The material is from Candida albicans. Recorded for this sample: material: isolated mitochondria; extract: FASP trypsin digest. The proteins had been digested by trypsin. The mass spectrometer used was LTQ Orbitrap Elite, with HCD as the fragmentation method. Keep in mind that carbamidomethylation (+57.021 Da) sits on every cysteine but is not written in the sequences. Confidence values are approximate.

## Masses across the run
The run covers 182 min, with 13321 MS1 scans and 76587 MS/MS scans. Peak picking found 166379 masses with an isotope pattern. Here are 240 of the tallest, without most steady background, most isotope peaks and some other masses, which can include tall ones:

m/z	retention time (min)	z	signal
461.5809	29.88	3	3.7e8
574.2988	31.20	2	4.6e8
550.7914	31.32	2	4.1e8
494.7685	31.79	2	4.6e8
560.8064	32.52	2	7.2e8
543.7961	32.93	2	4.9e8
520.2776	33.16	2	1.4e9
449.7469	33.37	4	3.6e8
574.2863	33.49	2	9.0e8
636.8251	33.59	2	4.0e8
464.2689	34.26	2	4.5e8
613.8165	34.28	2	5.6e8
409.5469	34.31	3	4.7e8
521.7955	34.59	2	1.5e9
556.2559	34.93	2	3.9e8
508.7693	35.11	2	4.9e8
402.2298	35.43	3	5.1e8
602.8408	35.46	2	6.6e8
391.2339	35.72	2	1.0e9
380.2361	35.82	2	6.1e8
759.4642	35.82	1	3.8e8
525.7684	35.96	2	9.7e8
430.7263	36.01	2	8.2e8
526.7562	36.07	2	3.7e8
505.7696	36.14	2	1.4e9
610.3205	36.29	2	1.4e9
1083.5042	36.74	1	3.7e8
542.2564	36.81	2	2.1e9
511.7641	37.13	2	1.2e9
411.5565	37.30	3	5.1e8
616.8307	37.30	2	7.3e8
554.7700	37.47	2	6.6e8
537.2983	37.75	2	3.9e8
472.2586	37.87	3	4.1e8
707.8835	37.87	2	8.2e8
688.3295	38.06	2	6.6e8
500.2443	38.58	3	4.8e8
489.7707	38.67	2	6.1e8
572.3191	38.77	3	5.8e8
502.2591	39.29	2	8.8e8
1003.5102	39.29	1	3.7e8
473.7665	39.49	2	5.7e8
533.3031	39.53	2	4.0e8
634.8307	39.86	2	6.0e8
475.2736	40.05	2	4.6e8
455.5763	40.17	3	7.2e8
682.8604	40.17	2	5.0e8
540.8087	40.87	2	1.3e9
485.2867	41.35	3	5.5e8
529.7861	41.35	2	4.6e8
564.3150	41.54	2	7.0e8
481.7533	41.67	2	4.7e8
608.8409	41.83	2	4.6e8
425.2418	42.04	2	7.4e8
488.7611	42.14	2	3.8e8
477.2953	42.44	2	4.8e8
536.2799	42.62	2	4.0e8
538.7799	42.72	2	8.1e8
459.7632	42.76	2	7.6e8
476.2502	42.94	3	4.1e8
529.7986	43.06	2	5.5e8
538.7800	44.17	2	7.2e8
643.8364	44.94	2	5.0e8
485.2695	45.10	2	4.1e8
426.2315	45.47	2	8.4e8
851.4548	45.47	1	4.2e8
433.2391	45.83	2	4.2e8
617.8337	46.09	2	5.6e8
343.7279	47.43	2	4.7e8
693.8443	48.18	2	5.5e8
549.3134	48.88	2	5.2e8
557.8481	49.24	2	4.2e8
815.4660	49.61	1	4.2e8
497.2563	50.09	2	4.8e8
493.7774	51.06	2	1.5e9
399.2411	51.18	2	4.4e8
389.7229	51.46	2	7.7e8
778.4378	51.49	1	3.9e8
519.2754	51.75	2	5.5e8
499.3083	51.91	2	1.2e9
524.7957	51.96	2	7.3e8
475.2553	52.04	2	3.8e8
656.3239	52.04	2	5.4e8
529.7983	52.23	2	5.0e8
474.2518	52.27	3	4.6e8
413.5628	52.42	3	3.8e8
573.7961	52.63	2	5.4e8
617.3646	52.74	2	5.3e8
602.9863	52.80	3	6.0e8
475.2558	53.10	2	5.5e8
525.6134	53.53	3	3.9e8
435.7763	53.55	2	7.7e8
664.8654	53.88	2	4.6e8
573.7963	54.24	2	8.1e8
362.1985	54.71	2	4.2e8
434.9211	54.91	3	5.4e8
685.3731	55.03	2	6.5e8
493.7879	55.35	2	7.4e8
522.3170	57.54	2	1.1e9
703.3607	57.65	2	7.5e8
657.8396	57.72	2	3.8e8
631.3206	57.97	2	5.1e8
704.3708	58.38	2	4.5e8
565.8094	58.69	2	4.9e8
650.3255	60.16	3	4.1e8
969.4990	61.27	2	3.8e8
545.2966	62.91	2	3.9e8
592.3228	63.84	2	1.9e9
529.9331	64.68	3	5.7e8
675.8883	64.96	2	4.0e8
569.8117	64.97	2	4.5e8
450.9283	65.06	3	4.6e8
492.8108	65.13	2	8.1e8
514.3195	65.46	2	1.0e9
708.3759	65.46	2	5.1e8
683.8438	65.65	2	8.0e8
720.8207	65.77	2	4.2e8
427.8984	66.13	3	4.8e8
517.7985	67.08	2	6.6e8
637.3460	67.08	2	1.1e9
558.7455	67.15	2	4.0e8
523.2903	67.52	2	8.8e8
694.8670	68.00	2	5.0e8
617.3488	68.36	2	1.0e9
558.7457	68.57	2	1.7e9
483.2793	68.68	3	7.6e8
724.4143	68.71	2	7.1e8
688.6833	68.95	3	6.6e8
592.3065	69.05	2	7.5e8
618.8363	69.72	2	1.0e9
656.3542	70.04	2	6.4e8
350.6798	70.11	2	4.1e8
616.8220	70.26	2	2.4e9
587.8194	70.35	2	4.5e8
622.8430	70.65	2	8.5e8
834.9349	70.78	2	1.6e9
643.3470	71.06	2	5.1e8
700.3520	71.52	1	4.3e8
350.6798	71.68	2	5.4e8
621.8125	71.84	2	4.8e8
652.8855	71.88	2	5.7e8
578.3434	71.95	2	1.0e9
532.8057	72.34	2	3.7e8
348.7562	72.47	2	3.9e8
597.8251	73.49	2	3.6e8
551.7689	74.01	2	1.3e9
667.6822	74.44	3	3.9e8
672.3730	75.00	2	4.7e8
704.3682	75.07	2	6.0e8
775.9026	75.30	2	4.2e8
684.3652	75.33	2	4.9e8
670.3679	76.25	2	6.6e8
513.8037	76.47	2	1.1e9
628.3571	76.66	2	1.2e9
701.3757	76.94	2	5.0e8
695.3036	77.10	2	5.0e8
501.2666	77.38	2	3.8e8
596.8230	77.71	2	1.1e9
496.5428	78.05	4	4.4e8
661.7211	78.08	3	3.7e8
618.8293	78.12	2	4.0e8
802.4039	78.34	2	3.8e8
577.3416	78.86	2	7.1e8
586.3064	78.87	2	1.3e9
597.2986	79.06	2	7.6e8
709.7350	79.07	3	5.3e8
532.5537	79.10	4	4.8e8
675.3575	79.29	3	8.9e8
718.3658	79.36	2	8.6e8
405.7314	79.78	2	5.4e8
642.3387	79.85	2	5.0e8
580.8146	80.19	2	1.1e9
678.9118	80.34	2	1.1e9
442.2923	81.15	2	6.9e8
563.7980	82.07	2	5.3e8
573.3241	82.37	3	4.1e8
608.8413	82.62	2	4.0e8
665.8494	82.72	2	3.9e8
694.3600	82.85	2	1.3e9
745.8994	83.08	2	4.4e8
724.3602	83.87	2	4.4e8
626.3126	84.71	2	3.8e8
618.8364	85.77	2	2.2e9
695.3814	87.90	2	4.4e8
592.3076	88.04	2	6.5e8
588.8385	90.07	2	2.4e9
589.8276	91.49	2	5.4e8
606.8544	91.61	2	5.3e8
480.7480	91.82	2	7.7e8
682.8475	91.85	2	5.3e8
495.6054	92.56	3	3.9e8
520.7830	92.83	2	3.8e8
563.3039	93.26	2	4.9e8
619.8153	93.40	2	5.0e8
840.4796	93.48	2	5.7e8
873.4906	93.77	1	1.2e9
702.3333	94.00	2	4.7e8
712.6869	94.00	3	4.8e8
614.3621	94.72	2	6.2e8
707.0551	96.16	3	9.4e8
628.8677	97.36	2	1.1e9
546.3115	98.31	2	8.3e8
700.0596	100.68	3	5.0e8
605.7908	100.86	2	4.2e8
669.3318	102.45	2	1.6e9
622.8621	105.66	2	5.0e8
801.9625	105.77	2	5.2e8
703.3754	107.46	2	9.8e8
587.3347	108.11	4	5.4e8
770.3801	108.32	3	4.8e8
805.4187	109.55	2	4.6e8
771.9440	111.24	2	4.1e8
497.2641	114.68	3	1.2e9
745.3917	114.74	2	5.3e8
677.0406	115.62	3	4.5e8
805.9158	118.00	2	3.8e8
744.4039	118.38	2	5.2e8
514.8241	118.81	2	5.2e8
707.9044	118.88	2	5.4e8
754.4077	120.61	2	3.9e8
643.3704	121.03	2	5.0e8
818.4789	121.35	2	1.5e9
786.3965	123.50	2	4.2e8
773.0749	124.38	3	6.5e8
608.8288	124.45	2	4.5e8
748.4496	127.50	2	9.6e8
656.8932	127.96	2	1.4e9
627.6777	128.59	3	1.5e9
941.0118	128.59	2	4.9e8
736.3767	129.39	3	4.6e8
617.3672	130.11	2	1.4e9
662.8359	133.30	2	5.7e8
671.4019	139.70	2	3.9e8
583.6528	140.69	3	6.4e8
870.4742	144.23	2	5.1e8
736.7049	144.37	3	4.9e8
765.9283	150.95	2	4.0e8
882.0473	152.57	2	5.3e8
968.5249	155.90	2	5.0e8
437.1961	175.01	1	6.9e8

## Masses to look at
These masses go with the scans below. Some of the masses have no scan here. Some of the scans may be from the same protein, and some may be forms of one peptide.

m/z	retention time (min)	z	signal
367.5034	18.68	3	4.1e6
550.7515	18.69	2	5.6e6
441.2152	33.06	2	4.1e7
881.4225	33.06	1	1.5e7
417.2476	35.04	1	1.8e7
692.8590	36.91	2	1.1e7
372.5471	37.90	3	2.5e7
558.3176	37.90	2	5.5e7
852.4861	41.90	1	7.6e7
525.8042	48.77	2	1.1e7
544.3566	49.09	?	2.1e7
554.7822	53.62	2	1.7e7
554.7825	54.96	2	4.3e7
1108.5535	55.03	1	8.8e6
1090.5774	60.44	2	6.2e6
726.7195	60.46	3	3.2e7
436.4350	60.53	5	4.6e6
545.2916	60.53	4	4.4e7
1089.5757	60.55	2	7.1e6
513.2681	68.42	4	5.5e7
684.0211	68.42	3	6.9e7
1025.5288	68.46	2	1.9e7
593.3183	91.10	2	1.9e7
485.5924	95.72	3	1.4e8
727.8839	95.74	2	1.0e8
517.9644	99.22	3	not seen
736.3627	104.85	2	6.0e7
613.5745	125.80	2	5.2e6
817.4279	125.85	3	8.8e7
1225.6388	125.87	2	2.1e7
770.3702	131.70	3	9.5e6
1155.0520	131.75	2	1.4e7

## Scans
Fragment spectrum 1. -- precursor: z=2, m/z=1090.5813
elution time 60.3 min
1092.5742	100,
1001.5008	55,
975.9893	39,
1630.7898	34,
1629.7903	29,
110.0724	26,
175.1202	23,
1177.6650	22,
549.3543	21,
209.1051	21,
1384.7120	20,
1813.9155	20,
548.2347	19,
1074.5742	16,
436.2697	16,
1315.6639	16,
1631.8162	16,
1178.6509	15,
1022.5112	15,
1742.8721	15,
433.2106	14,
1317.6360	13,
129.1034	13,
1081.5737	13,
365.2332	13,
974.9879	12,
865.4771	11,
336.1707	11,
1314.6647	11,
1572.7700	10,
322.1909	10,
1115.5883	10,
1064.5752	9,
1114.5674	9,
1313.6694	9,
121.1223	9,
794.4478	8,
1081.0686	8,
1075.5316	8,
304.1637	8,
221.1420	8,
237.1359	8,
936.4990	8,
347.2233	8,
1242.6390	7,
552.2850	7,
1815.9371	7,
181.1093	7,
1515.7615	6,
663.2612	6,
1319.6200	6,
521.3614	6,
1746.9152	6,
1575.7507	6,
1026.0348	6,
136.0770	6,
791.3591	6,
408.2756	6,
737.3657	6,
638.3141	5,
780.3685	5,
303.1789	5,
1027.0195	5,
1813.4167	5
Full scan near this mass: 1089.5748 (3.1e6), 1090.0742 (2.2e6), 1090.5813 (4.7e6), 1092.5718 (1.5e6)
Putative peptide: KVHALGGMAAQIPIKDDEER picked at isotope +2
Posterior probability: 0.99
Protein: Malate synthase (MLS1, Q5APD2)
Marked peaks: 110.0724 [imm(H)], 175.1202 [y1], 181.1093 [int HA-CO], 209.1051 [int HA], 237.1359 [int VH], 304.1637 [y2], 322.1909 [int HAL], 347.2233 [b3-H2O], 365.2332 [b3], 408.2756 [a4], 433.2106 [y3], 436.2697 [b4], 521.3614 [a5], 548.2347 [y4], 549.3543 [b5], 663.2612 [y5], 791.3591 [y6], 794.4478 [b8], 865.4771 [b9], 936.4990 [b10], 975.9893 [y18 2+], 1001.5008 [y8], 1064.5752 [b11], 1081.0686 [precursor-NH3 2+], 1081.5737 [precursor-NH3 2+ isotope], 1114.5674 [y9], 1177.6650 [b12], 1242.6390 [y10], 1313.6694 [y11], 1314.6647 [y11 isotope], 1315.6639 [y11 2nd isotope], 1384.7120 [y12], 1515.7615 [y13], 1572.7700 [y14], 1629.7903 [y15], 1630.7898 [y15 isotope], 1742.8721 [y16], 1813.9155 [y17]

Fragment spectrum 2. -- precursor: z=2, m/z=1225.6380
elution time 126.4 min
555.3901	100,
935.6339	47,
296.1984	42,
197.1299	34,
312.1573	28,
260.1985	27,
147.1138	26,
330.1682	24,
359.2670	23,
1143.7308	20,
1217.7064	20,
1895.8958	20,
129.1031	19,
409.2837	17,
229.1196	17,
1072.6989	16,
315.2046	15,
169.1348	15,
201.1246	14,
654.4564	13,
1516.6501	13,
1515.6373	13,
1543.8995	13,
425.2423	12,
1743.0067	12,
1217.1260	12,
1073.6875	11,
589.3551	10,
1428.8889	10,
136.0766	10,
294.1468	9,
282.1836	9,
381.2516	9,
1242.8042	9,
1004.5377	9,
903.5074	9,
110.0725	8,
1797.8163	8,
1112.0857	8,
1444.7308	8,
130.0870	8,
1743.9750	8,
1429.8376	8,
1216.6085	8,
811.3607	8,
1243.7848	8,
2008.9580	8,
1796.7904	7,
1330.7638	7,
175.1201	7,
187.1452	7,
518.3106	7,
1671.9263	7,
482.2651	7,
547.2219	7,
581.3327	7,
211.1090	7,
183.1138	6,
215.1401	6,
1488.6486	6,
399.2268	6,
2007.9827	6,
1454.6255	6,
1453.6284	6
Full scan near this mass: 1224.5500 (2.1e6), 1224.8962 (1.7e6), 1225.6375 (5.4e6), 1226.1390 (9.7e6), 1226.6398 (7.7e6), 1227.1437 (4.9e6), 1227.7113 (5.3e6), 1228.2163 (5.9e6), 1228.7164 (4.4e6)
Putative peptide: EVTLGCDSCWVAHPALVPVVLK
Posterior probability: 0.99
Protein: Malate synthase (MLS1, Q5APD2)
Marked peaks: 110.0725 [imm(H)], 129.1031 [y1-H2O], 130.0870 [y1-NH3], 147.1138 [y1], 169.1348 [int VP-CO], 187.1452 [int TL-CO], 197.1299 [int VP], 201.1246 [a2], 211.1090 [b2-H2O], 215.1401 [int TL], 229.1196 [b2], 260.1985 [y2], 282.1836 [int PAL], 296.1984 [int VPV], 312.1573 [b3-H2O], 330.1682 [b3], 359.2670 [y3], 381.2516 [int PALV], 409.2837 [int LVPV], 425.2423 [b4-H2O], 482.2651 [b5-H2O], 555.3901 [y5], 654.4564 [y6], 935.6339 [y9], 1072.6989 [y10], 1143.7308 [y11], 1217.1260 [precursor-NH3 2+], 1242.8042 [y12], 1428.8889 [y13], 1515.6373 [b13], 1516.6501 [b13 isotope], 1895.8958 [b17]

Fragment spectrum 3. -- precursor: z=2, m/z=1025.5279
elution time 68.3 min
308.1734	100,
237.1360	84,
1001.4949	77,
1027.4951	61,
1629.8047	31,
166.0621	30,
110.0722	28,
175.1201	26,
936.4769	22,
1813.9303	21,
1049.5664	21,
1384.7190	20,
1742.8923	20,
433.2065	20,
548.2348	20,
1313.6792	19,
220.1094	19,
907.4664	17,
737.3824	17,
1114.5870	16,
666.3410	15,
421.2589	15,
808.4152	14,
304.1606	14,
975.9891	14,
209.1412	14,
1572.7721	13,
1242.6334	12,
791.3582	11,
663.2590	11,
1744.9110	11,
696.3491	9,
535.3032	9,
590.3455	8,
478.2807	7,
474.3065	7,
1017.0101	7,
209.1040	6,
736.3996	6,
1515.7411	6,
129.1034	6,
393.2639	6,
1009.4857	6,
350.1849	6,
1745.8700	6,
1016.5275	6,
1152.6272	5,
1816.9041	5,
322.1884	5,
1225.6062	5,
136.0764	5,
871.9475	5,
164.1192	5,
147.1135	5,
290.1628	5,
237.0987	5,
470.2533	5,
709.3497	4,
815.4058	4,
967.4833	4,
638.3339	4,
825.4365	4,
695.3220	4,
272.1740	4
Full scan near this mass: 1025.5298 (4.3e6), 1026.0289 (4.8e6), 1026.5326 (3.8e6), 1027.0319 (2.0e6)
Putative peptide: VHALGGMAAQIPIKDDEER
Posterior probability: 0.99
Protein: Malate synthase (MLS1, Q5APD2)
Marked peaks: 110.0722 [imm(H)], 175.1201 [y1], 209.1040 [int HA], 209.1412 [a2], 237.1360 [b2], 290.1628 [b3-H2O], 304.1606 [y2], 308.1734 [b3], 322.1884 [int HAL], 393.2639 [a4], 421.2589 [b4], 433.2065 [y3], 478.2807 [b5], 535.3032 [b6], 548.2348 [y4], 663.2590 [y5], 666.3410 [b7], 737.3824 [b8], 791.3582 [y6], 808.4152 [b9], 815.4058 [y15 2+], 871.9475 [y16 2+], 907.4664 [y17 2+], 936.4769 [b10], 967.4833 [y18-NH3 2+], 975.9891 [y18 2+], 1001.4949 [y8], 1016.5275 [precursor-H2O 2+], 1017.0101 [precursor-NH3 2+], 1049.5664 [b11], 1114.5870 [y9], 1225.6062 [y10-NH3], 1242.6334 [y10], 1313.6792 [y11], 1384.7190 [y12], 1515.7411 [y13], 1572.7721 [y14], 1629.8047 [y15], 1742.8923 [y16], 1813.9303 [y17]

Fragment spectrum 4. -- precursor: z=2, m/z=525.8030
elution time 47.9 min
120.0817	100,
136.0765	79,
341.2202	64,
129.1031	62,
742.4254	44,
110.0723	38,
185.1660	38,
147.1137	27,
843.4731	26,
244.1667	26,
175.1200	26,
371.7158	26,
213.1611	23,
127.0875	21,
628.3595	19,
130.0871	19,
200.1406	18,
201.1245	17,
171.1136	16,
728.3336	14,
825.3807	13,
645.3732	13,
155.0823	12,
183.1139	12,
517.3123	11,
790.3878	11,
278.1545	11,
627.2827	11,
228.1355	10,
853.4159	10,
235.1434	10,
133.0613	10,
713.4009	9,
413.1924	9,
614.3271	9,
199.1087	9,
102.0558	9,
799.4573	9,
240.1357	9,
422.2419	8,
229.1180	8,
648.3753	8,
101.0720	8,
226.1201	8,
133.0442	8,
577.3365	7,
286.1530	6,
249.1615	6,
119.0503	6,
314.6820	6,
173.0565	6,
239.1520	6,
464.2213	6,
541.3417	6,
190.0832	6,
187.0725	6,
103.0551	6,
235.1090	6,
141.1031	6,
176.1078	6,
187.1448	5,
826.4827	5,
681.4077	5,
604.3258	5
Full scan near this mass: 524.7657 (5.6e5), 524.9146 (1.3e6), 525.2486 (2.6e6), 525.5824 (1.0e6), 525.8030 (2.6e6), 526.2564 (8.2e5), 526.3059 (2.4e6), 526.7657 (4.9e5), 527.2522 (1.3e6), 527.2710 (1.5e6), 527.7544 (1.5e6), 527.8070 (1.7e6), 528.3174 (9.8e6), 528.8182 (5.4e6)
Putative peptide: GPNQISLPPK
Posterior probability: 0.99
Protein: Malate synthase (MLS1, Q5APD2)
Marked peaks: 101.0720 [imm(Q)], 127.0875 [a2], 129.1031 [y1-H2O], 130.0871 [y1-NH3], 147.1137 [y1], 155.0823 [b2], 244.1667 [y2], 341.2202 [y3], 541.3417 [y5]

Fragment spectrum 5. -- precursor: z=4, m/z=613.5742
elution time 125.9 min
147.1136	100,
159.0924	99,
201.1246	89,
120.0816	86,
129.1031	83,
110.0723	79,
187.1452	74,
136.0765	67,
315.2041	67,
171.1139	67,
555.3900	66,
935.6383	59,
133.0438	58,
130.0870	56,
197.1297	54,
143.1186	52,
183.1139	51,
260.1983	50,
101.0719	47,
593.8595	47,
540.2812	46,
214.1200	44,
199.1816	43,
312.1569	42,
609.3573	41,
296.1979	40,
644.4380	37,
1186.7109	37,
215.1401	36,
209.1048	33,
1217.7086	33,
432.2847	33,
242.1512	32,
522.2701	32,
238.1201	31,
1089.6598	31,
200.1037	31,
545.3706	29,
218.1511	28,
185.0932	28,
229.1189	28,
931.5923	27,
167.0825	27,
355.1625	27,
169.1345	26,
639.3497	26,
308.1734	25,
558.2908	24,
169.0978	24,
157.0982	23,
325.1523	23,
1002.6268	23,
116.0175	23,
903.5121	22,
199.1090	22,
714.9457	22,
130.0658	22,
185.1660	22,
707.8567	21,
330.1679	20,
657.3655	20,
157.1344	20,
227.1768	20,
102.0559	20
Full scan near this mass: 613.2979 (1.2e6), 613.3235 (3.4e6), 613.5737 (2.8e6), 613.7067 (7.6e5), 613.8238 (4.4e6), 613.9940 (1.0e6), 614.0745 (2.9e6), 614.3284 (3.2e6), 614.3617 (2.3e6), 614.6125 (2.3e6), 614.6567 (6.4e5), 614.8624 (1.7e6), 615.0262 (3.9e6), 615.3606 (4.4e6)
Putative peptide: EVTLGCDSCWVAHPALVPVVLK picked at isotope +1
Posterior probability: 0.90
Protein: Malate synthase (MLS1, Q5APD2)
Marked peaks: 102.0559 [a1], 110.0723 [imm(H)], 129.1031 [y1-H2O], 130.0870 [y1-NH3], 133.0438 [imm(C(cam))], 147.1136 [y1], 159.0924 [imm(W)], 201.1246 [a2], 229.1189 [b2], 260.1983 [y2], 296.1979 [int VPV], 308.1734 [int VAH], 312.1569 [b3-H2O], 330.1679 [b3], 555.3900 [y5], 714.9457 [y13 2+], 935.6383 [y9]

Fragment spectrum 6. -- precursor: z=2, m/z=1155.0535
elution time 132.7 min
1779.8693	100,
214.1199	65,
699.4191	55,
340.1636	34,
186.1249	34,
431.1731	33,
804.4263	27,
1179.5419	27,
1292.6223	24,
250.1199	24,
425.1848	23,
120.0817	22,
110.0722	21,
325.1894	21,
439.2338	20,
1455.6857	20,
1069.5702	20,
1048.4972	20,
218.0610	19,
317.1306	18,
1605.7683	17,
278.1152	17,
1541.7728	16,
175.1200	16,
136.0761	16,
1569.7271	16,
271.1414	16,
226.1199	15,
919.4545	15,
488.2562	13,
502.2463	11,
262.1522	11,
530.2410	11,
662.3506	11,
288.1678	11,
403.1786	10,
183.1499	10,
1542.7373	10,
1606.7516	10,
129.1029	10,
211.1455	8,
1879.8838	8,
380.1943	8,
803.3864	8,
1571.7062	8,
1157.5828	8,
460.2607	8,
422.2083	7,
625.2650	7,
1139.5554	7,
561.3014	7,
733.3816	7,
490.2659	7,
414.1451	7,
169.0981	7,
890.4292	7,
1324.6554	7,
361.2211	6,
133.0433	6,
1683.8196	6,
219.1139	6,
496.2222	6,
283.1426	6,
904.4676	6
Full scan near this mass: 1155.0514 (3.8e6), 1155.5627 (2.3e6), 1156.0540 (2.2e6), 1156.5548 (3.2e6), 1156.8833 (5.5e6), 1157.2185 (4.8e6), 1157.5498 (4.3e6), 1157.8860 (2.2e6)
Putative peptide: NVGCVPINYLMEDAATAEVSR
Posterior probability: 0.99
Protein: Malate synthase (MLS1, Q5APD2)
Marked peaks: 133.0433 [imm(C(cam))], 136.0761 [imm(Y)], 175.1200 [y1], 183.1499 [int PI-CO], 186.1249 [a2], 211.1455 [int PI], 214.1199 [b2], 218.0610 [int GC], 250.1199 [int NY-CO], 262.1522 [y2], 271.1414 [b3], 278.1152 [int NY], 317.1306 [int VGC], 325.1894 [int PIN], 361.2211 [y3], 403.1786 [a4], 414.1451 [b4-NH3], 431.1731 [b4], 488.2562 [int PINY], 490.2659 [y4], 502.2463 [a5], 530.2410 [b5], 561.3014 [y5], 662.3506 [y6], 733.3816 [y7], 804.4263 [y8], 890.4292 [y16 2+], 919.4545 [y9], 1048.4972 [y10], 1179.5419 [y11], 1292.6223 [y12], 1455.6857 [y13], 1569.7271 [y14], 1779.8693 [y16]

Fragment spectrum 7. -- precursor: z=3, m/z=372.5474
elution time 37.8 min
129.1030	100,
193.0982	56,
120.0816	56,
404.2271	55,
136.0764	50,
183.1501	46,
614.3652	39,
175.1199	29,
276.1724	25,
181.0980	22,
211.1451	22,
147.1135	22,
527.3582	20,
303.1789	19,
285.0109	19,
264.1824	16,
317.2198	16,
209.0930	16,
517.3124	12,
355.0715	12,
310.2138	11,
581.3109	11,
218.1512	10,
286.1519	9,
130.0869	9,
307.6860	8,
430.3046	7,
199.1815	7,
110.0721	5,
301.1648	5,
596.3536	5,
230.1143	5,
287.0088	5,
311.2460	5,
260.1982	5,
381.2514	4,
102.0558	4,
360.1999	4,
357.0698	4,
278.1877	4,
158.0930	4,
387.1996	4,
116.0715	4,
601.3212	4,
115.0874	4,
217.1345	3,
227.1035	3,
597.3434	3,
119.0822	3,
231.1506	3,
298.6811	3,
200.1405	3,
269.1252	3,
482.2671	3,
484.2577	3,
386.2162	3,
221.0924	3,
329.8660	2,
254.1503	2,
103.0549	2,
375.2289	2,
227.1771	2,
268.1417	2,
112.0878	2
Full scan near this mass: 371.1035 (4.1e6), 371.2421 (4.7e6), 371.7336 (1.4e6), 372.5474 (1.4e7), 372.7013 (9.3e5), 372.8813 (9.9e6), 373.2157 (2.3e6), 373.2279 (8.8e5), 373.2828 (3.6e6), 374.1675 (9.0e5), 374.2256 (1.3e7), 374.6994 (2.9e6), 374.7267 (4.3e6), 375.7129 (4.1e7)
Putative peptide: EPFKPITQR
Posterior probability: 0.99
Protein: Malate synthase (MLS1, Q5APD2)
Marked peaks: 102.0558 [a1], 112.0878 [imm(R-NH3)], 120.0816 [imm(F)], 158.0930 [y1-NH3], 175.1199 [y1], 209.0930 [b2-H2O], 227.1035 [b2], 286.1519 [y2-NH3], 298.6811 [y5-H2O 2+], 303.1789 [y2], 307.6860 [y5 2+], 386.2162 [y3-H2O], 387.1996 [y3-NH3], 404.2271 [y3], 484.2577 [b4-H2O], 517.3124 [y4], 581.3109 [b5-H2O], 596.3536 [y5-H2O], 597.3434 [y5-NH3], 614.3652 [y5]

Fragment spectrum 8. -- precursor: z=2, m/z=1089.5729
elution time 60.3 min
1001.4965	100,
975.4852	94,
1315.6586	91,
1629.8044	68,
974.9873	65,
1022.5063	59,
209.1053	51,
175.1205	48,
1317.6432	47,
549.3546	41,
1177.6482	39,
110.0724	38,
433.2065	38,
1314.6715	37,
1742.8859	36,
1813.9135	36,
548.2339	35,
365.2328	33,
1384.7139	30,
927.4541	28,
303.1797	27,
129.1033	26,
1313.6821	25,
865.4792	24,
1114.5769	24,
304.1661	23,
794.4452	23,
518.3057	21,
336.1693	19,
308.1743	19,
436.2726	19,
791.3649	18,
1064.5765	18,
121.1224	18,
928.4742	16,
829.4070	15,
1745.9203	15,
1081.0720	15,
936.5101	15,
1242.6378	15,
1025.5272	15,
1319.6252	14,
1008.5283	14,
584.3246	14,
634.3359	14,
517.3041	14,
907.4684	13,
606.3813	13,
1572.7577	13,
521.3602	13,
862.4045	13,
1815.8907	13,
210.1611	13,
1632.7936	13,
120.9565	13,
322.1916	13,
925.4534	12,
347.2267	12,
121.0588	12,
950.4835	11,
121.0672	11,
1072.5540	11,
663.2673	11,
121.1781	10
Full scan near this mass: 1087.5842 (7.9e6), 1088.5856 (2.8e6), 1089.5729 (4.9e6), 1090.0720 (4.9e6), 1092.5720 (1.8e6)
Against scan 3, the neutral mass is about 128.09 Da heavier. The peaks in common include scan 3's y10, y11, y12, y14, y15, y16, y17 and y17 2+. Shifted by that mass: that scan's b2 to 365.2328 (b3 here), b3 to 436.2726 (b4 here), b4 to 549.3546 (b5 here), b5 to 606.3813 (b6 here), b7 to 794.4452 (b8 here).
Putative peptide: KVHALGGMAAQIPIKDDEER
Posterior probability: 0.99
Protein: Malate synthase (MLS1, Q5APD2)
Marked peaks: 110.0724 [imm(H)], 175.1205 [y1], 209.1053 [int HA], 210.1611 [b2-H2O], 304.1661 [y2], 308.1743 [int VHA], 322.1916 [int HAL], 347.2267 [b3-H2O], 365.2328 [b3], 433.2065 [y3], 436.2726 [b4], 521.3602 [a5], 548.2339 [y4], 549.3546 [b5], 606.3813 [b6], 663.2673 [y5], 791.3649 [y6], 794.4452 [b8], 865.4792 [b9], 907.4684 [y17 2+], 936.5101 [b10], 1001.4965 [y8], 1025.5272 [y19 2+], 1064.5765 [b11], 1081.0720 [precursor-NH3 2+], 1114.5769 [y9], 1177.6482 [b12], 1242.6378 [y10], 1313.6821 [y11], 1384.7139 [y12], 1572.7577 [y14], 1629.8044 [y15], 1742.8859 [y16], 1745.9203 [b17], 1813.9135 [y17]

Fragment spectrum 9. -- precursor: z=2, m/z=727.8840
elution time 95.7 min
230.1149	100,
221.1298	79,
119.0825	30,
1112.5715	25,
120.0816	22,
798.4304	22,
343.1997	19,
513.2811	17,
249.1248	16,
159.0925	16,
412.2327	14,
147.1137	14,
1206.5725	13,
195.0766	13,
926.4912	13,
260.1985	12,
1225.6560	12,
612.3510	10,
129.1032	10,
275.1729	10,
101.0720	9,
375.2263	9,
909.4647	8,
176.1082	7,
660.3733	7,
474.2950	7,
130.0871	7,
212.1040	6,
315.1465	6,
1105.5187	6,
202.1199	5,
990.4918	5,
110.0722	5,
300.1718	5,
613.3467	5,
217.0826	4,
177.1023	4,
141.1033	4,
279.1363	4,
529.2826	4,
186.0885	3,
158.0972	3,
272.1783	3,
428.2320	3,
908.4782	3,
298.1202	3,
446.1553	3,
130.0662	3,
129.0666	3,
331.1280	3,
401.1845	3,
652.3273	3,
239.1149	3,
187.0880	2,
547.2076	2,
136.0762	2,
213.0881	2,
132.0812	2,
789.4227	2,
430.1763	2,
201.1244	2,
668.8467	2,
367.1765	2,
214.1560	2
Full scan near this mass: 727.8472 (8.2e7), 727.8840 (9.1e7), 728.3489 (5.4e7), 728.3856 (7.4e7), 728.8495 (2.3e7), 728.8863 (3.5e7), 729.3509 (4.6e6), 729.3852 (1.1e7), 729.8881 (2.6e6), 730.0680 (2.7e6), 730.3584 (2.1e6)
Putative peptide: TQIWQWVTHGAK
Posterior probability: 0.99
Protein: Malate synthase (MLS1, Q5APD2)
Marked peaks: 101.0720 [imm(Q)], 110.0722 [imm(H)], 129.0666 [int GA], 129.1032 [y1-H2O], 130.0871 [y1-NH3], 147.1137 [y1], 159.0925 [imm(W)], 201.1244 [y2-NH3], 202.1199 [a2], 212.1040 [b2-H2O], 213.0881 [b2-NH3], 230.1149 [b2], 239.1149 [int TH], 272.1783 [int IW-CO], 275.1729 [y3], 300.1718 [int IW], 315.1465 [int WQ], 343.1997 [b3], 367.1765 [int THGA], 412.2327 [y4], 428.2320 [int QIW], 513.2811 [y5], 529.2826 [b4], 612.3510 [y6], 668.8467 [y11-NH3 2+], 798.4304 [y7], 908.4782 [y8-H2O], 909.4647 [y8-NH3], 926.4912 [y8], 1112.5715 [y9], 1225.6560 [y10]
Apparently also in the isolation window: TFTDSNEWVDLK, charge 2, m/z 727.85; its peaks: 249.1248 [b2], 260.1985 [y2], 375.2263 [y3], 474.2950 [y4], 660.3733 [y5], 789.4227 [y6], 990.4918 [y8], 1105.5187 [y9], 1206.5725 [y10]

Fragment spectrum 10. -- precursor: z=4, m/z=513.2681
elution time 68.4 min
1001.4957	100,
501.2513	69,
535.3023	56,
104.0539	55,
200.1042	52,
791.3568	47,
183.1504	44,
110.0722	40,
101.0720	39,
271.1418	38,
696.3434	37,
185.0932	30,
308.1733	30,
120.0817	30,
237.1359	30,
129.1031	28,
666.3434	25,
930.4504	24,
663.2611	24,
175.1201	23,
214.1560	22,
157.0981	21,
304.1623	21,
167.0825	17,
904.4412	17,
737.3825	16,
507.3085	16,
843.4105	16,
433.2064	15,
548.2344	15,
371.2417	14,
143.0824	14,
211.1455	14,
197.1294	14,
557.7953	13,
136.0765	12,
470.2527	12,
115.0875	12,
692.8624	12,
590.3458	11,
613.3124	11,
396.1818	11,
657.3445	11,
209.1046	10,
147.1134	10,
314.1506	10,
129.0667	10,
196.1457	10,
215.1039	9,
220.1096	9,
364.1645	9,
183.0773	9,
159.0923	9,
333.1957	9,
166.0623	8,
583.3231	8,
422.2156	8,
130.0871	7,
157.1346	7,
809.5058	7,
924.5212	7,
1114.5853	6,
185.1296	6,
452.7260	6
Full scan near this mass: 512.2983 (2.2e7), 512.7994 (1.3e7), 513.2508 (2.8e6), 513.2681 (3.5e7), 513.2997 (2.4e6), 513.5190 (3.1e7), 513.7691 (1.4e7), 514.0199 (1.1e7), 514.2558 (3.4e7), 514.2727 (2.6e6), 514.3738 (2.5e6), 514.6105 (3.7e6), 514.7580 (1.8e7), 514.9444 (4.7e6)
Same neutral mass as scan 3, in a different charge state and at about the same time. Shared peaks include that scan's y1, y2, y3, y4, y5, y6, y8 and y9.
Putative peptide: VHALGGMAAQIPIKDDEER
Posterior probability: 0.99
Protein: Malate synthase (MLS1, Q5APD2)
Marked peaks: 101.0720 [imm(Q)], 104.0539 [imm(M)], 110.0722 [imm(H)], 115.0875 [int AA-CO], 143.0824 [int AA], 157.1346 [int AL-CO], 175.1201 [y1], 183.1504 [int IP-CO], 185.1296 [int AL], 200.1042 [int AQ], 209.1046 [int HA], 211.1455 [int IP], 237.1359 [b2], 271.1418 [int AAQ], 304.1623 [y2], 308.1733 [b3], 396.1818 [y6 2+], 433.2064 [y3], 452.7260 [y7 2+], 501.2513 [y8 2+], 507.3085 [a6], 535.3023 [b6], 548.2344 [y4], 557.7953 [y9 2+], 613.3124 [y10-NH3 2+], 657.3445 [y11 2+], 663.2611 [y5], 666.3434 [b7], 692.8624 [y12 2+], 737.3825 [b8], 791.3568 [y6], 904.4412 [y7], 1001.4957 [y8], 1114.5853 [y9]

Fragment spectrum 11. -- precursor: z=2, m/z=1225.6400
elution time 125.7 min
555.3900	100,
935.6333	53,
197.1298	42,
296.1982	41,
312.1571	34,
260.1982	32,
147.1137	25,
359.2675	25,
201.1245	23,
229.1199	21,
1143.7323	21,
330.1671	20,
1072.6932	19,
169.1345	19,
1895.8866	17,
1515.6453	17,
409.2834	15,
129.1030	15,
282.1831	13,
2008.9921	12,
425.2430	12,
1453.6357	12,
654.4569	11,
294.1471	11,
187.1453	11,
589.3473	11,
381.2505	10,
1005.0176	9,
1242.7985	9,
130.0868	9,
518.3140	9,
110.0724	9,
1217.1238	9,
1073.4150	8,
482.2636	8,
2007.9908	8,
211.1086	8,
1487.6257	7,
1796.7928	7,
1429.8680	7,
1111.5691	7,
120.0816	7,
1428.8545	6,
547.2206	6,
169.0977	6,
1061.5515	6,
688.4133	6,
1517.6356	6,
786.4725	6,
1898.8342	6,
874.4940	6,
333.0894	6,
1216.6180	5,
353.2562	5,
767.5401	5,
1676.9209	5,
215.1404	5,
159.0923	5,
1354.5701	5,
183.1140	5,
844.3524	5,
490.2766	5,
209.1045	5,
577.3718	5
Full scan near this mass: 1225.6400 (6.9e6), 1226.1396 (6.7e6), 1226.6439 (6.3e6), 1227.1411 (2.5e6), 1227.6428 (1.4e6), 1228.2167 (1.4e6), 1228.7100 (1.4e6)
The same precursor as scan 2. Shared peaks include that scan's y2, y3, y5, y6, y9, y10, y11 and y12.
Putative peptide: EVTLGCDSCWVAHPALVPVVLK
Posterior probability: 0.99
Protein: Malate synthase (MLS1, Q5APD2)
Marked peaks: 110.0724 [imm(H)], 129.1030 [y1-H2O], 130.0868 [y1-NH3], 147.1137 [y1], 159.0923 [imm(W)], 169.0977 [int PA], 169.1345 [int VP-CO], 187.1453 [int TL-CO], 197.1298 [int VP], 201.1245 [a2], 209.1045 [int AH], 211.1086 [b2-H2O], 215.1404 [int TL], 229.1199 [b2], 260.1982 [y2], 282.1831 [int PAL], 296.1982 [int VPV], 312.1571 [b3-H2O], 330.1671 [b3], 333.0894 [int GCD], 359.2675 [y3], 381.2505 [int PALV], 409.2834 [int LVPV], 425.2430 [b4-H2O], 482.2636 [b5-H2O], 555.3900 [y5], 577.3718 [int PALVPV], 654.4569 [y6], 767.5401 [y7], 844.3524 [b8-H2O], 935.6333 [y9], 1072.6932 [y10], 1143.7323 [y11], 1217.1238 [precursor-NH3 2+], 1242.7985 [y12], 1515.6453 [b13], 1895.8866 [b17]

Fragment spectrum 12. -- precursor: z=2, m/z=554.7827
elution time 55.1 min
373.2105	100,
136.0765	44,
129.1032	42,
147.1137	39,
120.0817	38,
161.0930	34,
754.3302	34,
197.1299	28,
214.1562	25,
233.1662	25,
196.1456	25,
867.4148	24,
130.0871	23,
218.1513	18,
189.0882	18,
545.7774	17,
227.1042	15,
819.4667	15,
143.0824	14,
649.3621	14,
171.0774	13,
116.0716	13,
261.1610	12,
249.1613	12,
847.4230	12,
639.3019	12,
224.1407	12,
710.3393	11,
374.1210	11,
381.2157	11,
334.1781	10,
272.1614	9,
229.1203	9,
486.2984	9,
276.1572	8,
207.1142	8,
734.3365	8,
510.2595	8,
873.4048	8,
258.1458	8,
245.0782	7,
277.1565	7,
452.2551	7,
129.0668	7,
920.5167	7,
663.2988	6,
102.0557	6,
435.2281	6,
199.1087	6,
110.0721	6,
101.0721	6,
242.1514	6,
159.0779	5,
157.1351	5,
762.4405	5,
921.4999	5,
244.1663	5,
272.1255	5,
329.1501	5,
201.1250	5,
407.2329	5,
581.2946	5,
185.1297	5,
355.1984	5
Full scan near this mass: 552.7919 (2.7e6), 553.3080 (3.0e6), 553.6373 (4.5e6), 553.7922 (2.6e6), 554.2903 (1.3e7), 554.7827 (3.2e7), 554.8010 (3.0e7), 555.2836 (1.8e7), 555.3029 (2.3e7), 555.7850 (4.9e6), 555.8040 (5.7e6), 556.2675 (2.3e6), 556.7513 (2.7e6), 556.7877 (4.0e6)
Putative peptide: QLLDEEYAK
Posterior probability: 0.99
Protein: Malate synthase (MLS1, Q5APD2)
Marked peaks: 101.0721 [a1], 102.0557 [imm(E)], 129.1032 [y1-H2O], 130.0871 [y1-NH3], 136.0765 [imm(Y)], 147.1137 [y1], 201.1250 [y2-NH3], 214.1562 [a2], 218.1513 [y2], 224.1407 [b2-H2O], 242.1514 [b2], 374.1210 [int DEE], 381.2157 [y3], 452.2551 [b4-H2O], 510.2595 [y4], 545.7774 [precursor-H2O 2+], 581.2946 [b5-H2O], 639.3019 [y5], 710.3393 [b6-H2O], 754.3302 [y6], 867.4148 [y7], 873.4048 [b7-H2O]
Apparently also in the isolation window: TSTGIYIPEK, charge 2, m/z 554.80; its peaks: 189.0882 [b2], 276.1572 [y2], 373.2105 [y3], 486.2984 [y4], 649.3621 [y5], 762.4405 [y6], 819.4667 [y7], 920.5167 [y8]

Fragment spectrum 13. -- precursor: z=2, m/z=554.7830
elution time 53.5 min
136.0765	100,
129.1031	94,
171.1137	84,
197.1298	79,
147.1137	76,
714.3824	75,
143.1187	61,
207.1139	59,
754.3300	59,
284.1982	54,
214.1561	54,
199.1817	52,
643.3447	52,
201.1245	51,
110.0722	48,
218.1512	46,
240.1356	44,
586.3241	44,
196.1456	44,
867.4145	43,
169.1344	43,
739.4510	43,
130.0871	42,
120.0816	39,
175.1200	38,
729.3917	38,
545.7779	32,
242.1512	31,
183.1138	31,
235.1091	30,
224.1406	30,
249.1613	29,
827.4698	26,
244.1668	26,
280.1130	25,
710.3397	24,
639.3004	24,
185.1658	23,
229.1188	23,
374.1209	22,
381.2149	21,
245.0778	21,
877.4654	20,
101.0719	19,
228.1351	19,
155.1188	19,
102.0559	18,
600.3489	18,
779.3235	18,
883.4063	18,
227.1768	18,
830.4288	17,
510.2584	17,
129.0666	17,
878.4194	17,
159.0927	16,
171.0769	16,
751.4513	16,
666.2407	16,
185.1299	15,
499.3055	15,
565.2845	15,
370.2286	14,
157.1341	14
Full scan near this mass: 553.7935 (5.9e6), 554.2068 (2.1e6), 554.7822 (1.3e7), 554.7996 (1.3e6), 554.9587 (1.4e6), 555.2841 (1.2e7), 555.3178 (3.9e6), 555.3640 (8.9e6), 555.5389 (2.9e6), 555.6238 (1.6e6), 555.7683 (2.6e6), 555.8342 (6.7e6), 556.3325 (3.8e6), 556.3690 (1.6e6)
The same precursor as scan 12, but 2 min earlier. Recurring here: that scan's b2, y1, y2, y3, y4, y5, y6 and y7.
Putative peptide: QLLDEEYAK
Posterior probability: 0.99
Protein: Malate synthase (MLS1, Q5APD2)
Marked peaks: 101.0719 [a1], 102.0559 [imm(E)], 129.1031 [y1-H2O], 130.0871 [y1-NH3], 136.0765 [imm(Y)], 147.1137 [y1], 201.1245 [y2-NH3], 214.1561 [a2], 218.1512 [y2], 224.1406 [b2-H2O], 242.1512 [b2], 374.1209 [int DEE], 381.2149 [y3], 510.2584 [y4], 545.7779 [precursor-H2O 2+], 639.3004 [y5], 710.3397 [b6-H2O], 754.3300 [y6], 867.4145 [y7]

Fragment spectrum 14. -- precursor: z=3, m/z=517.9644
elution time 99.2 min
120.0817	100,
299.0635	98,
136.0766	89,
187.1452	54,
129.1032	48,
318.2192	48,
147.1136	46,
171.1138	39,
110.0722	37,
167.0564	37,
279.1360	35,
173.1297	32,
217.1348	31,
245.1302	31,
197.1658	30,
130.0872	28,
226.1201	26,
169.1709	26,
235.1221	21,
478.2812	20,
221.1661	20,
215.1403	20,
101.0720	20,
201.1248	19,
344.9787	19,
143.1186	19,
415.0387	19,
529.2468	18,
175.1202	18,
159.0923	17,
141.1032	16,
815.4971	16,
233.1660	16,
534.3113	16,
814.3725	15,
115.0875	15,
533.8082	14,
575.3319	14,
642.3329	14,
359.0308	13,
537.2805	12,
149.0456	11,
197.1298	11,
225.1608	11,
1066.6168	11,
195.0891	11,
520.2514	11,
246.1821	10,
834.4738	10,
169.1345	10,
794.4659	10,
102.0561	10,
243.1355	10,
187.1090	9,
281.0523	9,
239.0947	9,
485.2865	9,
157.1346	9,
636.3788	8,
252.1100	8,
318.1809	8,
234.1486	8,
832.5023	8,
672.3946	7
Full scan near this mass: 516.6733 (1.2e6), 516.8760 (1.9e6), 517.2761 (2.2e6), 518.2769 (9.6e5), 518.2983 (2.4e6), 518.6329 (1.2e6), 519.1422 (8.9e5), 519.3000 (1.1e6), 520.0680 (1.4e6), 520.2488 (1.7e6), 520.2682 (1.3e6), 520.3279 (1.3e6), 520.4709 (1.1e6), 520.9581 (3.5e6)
Putative peptide: IGAPFPHQFPTLVK
Posterior probability: 0.90
Protein: Mob1p (MOB1, Q5AC22)
Marked peaks: 101.0720 [imm(Q)], 110.0722 [imm(H)], 120.0817 [imm(F)], 129.1032 [y1-H2O], 130.0872 [y1-NH3], 143.1186 [a2], 147.1136 [y1], 171.1138 [b2], 226.1201 [int GAP], 246.1821 [y2], 485.2865 [y8 2+], 533.8082 [y9 2+], 534.3113 [y9 2+ isotope], 832.5023 [y7], 1066.6168 [y9]

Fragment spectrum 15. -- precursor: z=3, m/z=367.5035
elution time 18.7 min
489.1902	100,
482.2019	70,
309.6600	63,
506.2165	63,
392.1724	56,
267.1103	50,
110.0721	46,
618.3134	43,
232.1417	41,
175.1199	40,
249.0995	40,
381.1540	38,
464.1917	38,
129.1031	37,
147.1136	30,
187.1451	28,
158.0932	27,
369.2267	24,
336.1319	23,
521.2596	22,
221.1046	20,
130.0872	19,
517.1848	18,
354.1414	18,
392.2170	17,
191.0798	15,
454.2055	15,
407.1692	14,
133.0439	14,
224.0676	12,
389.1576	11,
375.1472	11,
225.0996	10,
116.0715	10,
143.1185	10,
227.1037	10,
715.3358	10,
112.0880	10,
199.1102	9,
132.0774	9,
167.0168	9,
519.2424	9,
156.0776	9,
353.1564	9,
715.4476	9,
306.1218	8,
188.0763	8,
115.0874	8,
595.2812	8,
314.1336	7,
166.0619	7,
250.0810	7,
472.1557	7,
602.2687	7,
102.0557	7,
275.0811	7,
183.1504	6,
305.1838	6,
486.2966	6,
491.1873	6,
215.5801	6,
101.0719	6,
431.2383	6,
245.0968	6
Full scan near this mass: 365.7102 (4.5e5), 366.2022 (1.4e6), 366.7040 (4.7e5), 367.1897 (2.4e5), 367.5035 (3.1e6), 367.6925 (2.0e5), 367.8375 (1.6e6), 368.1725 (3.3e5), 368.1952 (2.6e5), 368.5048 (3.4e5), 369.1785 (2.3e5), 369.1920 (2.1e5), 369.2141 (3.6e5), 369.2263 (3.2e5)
Putative peptide: EHSAGLNCGR
Posterior probability: 0.99
Protein: Malate synthase (MLS1, Q5APD2)
Marked peaks: 102.0557 [a1], 110.0721 [imm(H)], 112.0880 [imm(R-NH3)], 133.0439 [imm(C(cam))], 158.0932 [y1-NH3], 175.1199 [y1], 188.0763 [y3-NH3 2+], 225.0996 [int HS], 232.1417 [y2], 245.0968 [y4-NH3 2+], 249.0995 [b2-H2O], 267.1103 [b2], 275.0811 [int NC], 336.1319 [b3-H2O], 353.1564 [int HSAG], 354.1414 [b3], 375.1472 [y3-NH3], 392.1724 [y3], 407.1692 [b4-H2O], 454.2055 [a5], 464.1917 [b5-H2O], 482.2019 [b5], 489.1902 [y4-NH3], 506.2165 [y4], 595.2812 [b6], 602.2687 [y5-NH3]

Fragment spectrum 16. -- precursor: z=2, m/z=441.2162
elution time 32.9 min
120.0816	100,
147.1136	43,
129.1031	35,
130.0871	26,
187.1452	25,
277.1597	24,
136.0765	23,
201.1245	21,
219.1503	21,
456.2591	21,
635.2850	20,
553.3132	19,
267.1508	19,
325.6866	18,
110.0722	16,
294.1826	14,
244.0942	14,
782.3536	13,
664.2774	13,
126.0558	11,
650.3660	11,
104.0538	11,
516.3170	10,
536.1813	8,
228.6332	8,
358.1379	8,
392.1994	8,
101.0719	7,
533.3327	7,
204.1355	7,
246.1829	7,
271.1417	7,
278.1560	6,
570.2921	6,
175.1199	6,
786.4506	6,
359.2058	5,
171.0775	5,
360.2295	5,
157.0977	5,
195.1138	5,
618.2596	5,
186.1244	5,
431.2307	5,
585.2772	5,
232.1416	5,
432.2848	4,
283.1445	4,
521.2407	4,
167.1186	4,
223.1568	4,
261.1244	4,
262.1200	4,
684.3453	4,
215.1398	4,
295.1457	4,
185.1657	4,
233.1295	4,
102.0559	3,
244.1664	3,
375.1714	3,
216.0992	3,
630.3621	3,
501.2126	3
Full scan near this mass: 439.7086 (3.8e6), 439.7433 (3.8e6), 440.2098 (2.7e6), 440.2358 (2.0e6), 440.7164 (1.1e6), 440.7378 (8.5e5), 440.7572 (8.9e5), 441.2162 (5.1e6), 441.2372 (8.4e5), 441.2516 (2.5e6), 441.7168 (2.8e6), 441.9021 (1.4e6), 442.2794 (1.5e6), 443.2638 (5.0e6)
Putative peptide: VFNENMK
Posterior probability: 0.99
Protein: Malate synthase (MLS1, Q5APD2)
Marked peaks: 102.0559 [imm(E)], 104.0538 [imm(M)], 120.0816 [imm(F)], 129.1031 [y1-H2O], 130.0871 [y1-NH3], 147.1136 [y1], 219.1503 [a2], 261.1244 [y4 2+], 278.1560 [y2], 358.1379 [int NEN], 375.1714 [y3-NH3], 392.1994 [y3], 521.2407 [y4], 618.2596 [y5-NH3], 635.2850 [y5], 782.3536 [y6]

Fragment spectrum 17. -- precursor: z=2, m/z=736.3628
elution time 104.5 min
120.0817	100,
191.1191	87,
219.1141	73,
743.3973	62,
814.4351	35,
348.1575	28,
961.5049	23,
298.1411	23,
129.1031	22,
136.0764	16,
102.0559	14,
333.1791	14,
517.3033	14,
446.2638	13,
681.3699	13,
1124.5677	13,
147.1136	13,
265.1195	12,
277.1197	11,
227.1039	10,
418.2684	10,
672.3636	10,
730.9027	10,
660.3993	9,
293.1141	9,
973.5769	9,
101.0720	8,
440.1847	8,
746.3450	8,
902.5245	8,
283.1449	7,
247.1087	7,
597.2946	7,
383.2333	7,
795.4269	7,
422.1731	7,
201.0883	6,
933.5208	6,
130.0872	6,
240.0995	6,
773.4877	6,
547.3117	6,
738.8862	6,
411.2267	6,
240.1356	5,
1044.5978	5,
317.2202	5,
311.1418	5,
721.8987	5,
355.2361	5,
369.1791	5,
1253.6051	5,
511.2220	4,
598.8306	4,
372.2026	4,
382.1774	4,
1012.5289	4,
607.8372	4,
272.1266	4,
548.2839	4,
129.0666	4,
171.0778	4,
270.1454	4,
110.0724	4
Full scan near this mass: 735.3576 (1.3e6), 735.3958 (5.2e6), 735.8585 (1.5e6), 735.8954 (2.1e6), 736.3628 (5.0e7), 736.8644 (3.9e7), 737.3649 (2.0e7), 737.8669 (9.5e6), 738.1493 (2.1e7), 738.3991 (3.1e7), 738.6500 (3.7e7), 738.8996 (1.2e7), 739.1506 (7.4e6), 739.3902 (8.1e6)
Putative peptide: AFEYFAPEALGEK
Posterior probability: 0.99
Protein: Malate synthase (MLS1, Q5APD2)
Marked peaks: 102.0559 [imm(E)], 120.0817 [imm(F)], 129.1031 [y1-H2O], 130.0872 [y1-NH3], 136.0764 [imm(Y)], 147.1136 [y1], 191.1191 [a2], 201.0883 [int EA], 219.1141 [b2], 227.1039 [int PE], 265.1195 [int EY-CO], 277.1197 [int FE], 283.1449 [int YF-CO], 293.1141 [int EY], 298.1411 [int APE], 311.1418 [int YF], 333.1791 [y3], 348.1575 [b3], 369.1791 [int APEA], 372.2026 [y7 2+], 382.1774 [int YFA], 411.2267 [int PEAL], 422.1731 [int FEY-H2O], 440.1847 [int FEY], 446.2638 [y4], 511.2220 [b4], 517.3033 [y5], 597.2946 [int PEALGE], 743.3973 [y7], 814.4351 [y8], 961.5049 [y9], 1124.5677 [y10], 1253.6051 [y11]

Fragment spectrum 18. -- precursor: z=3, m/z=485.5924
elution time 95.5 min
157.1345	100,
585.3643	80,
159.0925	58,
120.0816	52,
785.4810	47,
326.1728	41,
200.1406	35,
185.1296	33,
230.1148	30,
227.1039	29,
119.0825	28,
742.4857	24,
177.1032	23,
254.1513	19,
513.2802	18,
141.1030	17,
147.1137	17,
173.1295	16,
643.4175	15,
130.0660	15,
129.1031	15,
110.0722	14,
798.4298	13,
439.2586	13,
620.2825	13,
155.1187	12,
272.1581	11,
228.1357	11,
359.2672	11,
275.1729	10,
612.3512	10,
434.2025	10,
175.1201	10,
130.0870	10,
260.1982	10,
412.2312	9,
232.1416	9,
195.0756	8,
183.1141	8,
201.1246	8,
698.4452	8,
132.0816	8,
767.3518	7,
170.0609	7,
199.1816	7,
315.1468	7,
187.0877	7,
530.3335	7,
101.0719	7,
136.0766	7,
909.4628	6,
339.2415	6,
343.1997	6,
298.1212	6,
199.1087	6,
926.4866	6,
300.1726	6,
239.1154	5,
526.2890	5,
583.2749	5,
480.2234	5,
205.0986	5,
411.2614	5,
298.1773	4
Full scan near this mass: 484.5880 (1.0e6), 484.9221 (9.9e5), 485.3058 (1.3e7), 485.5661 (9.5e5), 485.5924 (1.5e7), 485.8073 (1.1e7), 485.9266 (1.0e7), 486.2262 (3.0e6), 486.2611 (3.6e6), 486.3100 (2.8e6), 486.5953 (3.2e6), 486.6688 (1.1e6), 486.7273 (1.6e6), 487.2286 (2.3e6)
Same neutral mass as scan 9, in a different charge state and at about the same time. Recurring here: that scan's b3, y1, y3, y4, y5, y6, y7 and y8.
Putative peptide: TQIWQWVTHGAK
Posterior probability: 0.99
Protein: Malate synthase (MLS1, Q5APD2)
Marked peaks: 101.0719 [imm(Q)], 110.0722 [imm(H)], 129.1031 [y1-H2O], 130.0870 [y1-NH3], 147.1137 [y1], 159.0925 [imm(W)], 200.1406 [y2-H2O], 201.1246 [y2-NH3], 230.1148 [b2], 275.1729 [y3], 326.1728 [b3-NH3], 343.1997 [b3], 412.2312 [y4], 513.2802 [y5], 612.3512 [y6], 798.4298 [y7], 909.4628 [y8-NH3], 926.4866 [y8]

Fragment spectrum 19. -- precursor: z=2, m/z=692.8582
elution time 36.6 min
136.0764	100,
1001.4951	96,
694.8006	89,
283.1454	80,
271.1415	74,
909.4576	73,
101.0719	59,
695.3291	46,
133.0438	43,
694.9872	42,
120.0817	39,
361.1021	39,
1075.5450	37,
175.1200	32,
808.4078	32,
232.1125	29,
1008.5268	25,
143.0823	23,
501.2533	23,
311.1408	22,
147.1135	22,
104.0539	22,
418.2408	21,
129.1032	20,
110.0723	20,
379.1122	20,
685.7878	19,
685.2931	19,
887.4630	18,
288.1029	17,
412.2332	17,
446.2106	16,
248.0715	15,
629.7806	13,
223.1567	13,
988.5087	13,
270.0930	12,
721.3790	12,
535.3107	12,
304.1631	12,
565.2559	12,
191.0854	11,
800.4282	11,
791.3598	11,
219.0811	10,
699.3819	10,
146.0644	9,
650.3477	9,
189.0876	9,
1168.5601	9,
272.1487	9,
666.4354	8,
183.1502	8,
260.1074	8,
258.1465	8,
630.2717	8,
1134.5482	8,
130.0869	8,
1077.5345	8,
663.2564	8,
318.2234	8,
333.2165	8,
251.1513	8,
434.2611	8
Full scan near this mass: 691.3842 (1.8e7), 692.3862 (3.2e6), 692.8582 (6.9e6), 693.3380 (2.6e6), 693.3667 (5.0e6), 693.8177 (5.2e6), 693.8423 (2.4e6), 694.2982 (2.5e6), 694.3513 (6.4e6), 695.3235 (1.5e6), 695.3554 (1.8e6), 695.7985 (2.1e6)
Against scan 3, this peptide measures about 665.34 Da lighter. Recurring here: that scan's y1, y2, y5, y6 and y8. Shifted by that mass: scan 3's b10 to 271.1415 (b3 here).
Putative peptide: AAQIPIKDDEER
Posterior probability: 0.99
Protein: Malate synthase (MLS1, Q5APD2)
Marked peaks: 101.0719 [imm(Q)], 143.0823 [b2], 175.1200 [y1], 271.1415 [b3], 304.1631 [y2], 501.2533 [y8 2+], 663.2564 [y5], 791.3598 [y6], 1001.4951 [y8]

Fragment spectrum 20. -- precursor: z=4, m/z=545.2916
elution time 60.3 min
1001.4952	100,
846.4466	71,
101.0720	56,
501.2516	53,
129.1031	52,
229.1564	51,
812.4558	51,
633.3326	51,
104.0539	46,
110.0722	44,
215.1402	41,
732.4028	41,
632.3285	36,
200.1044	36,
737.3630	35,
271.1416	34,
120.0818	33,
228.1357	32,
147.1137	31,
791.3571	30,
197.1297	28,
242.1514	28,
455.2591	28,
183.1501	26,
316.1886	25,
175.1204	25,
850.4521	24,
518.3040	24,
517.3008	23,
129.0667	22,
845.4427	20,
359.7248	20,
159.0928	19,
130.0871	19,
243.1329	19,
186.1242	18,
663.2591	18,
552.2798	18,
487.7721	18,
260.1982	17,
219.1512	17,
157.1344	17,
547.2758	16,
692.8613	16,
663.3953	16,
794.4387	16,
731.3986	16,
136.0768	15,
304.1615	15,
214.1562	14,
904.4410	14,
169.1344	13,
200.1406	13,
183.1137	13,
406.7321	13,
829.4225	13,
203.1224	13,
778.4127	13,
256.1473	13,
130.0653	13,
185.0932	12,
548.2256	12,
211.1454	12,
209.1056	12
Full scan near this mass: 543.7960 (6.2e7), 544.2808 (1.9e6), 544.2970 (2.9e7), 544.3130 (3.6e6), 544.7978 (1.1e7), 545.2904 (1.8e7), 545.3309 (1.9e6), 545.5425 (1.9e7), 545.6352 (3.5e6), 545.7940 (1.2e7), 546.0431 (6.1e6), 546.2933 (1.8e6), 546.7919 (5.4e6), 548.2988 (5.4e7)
Same neutral mass as scan 8, at another charge and at about the same time. The peaks in common include scan 8's b8, y1, y2, y5, y6 and y8.
Putative peptide: KVHALGGMAAQIPIKDDEER
Posterior probability: 0.90
Protein: Malate synthase (MLS1, Q5APD2)
Marked peaks: 101.0720 [imm(Q)], 104.0539 [imm(M)], 110.0722 [imm(H)], 175.1204 [y1], 211.1454 [b2-NH3], 228.1357 [int LGG], 271.1416 [int AAQ], 304.1615 [y2], 501.2516 [y8 2+], 663.2591 [y5], 663.3953 [b7], 692.8613 [y12 2+], 791.3571 [y6], 794.4387 [b8], 904.4410 [y7], 1001.4952 [y8]
Apparently also in the isolation window: GALNVDGAELK, charge 2, m/z 543.80; its peaks: 129.0667 [b2], 147.1137 [y1], 242.1514 [b3], 260.1982 [y2], 517.3008 [y5], 632.3285 [y6], 731.3986 [y7], 845.4427 [y8]

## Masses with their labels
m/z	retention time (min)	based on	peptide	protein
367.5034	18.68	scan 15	EHSAGLNCGR	MLS1
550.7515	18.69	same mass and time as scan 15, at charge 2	EHSAGLNCGR	MLS1
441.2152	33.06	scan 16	VFNENMK	MLS1
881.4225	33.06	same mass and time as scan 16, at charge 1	VFNENMK	MLS1
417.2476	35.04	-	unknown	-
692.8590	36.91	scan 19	AAQIPIKDDEER	MLS1
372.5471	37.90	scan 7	EPFKPITQR	MLS1
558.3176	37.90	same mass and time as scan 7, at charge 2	EPFKPITQR	MLS1
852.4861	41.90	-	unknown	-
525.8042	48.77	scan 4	GPNQISLPPK	MLS1
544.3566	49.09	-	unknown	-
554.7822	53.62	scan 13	QLLDEEYAK	MLS1
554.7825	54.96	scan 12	QLLDEEYAK	MLS1
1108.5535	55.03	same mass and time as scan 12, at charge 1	QLLDEEYAK	MLS1
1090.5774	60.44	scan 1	KVHALGGMAAQIPIKDDEER picked at isotope +2	MLS1
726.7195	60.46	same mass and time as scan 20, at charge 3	KVHALGGMAAQIPIKDDEER	MLS1
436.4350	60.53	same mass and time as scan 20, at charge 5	KVHALGGMAAQIPIKDDEER	MLS1
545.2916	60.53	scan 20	KVHALGGMAAQIPIKDDEER	MLS1
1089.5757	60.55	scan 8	KVHALGGMAAQIPIKDDEER	MLS1
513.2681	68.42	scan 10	VHALGGMAAQIPIKDDEER	MLS1
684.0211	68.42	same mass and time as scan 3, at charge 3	VHALGGMAAQIPIKDDEER	MLS1
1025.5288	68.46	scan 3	VHALGGMAAQIPIKDDEER	MLS1
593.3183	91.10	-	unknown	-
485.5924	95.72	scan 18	TQIWQWVTHGAK	MLS1
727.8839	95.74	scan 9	TQIWQWVTHGAK	MLS1
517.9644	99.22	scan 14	IGAPFPHQFPTLVK	MOB1
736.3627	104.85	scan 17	AFEYFAPEALGEK	MLS1
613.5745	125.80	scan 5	EVTLGCDSCWVAHPALVPVVLK picked at isotope +1	MLS1
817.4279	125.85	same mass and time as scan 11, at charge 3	EVTLGCDSCWVAHPALVPVVLK	MLS1
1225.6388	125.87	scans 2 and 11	EVTLGCDSCWVAHPALVPVVLK	MLS1
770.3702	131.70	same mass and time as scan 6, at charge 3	NVGCVPINYLMEDAATAEVSR	MLS1
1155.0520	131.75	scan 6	NVGCVPINYLMEDAATAEVSR	MLS1

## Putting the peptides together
- Scans 1, 2, 3, 4, 5, 6, 7, 8, 9, 10, 11, 12, 13, 15, 16, 17, 18, 19 and 20: 12 peptides of Malate synthase (MLS1, Q5APD2). These scans cover residues 275-284, 331-350, 365-412, 446-478, 492-500 and 514-526 of its 551 residues.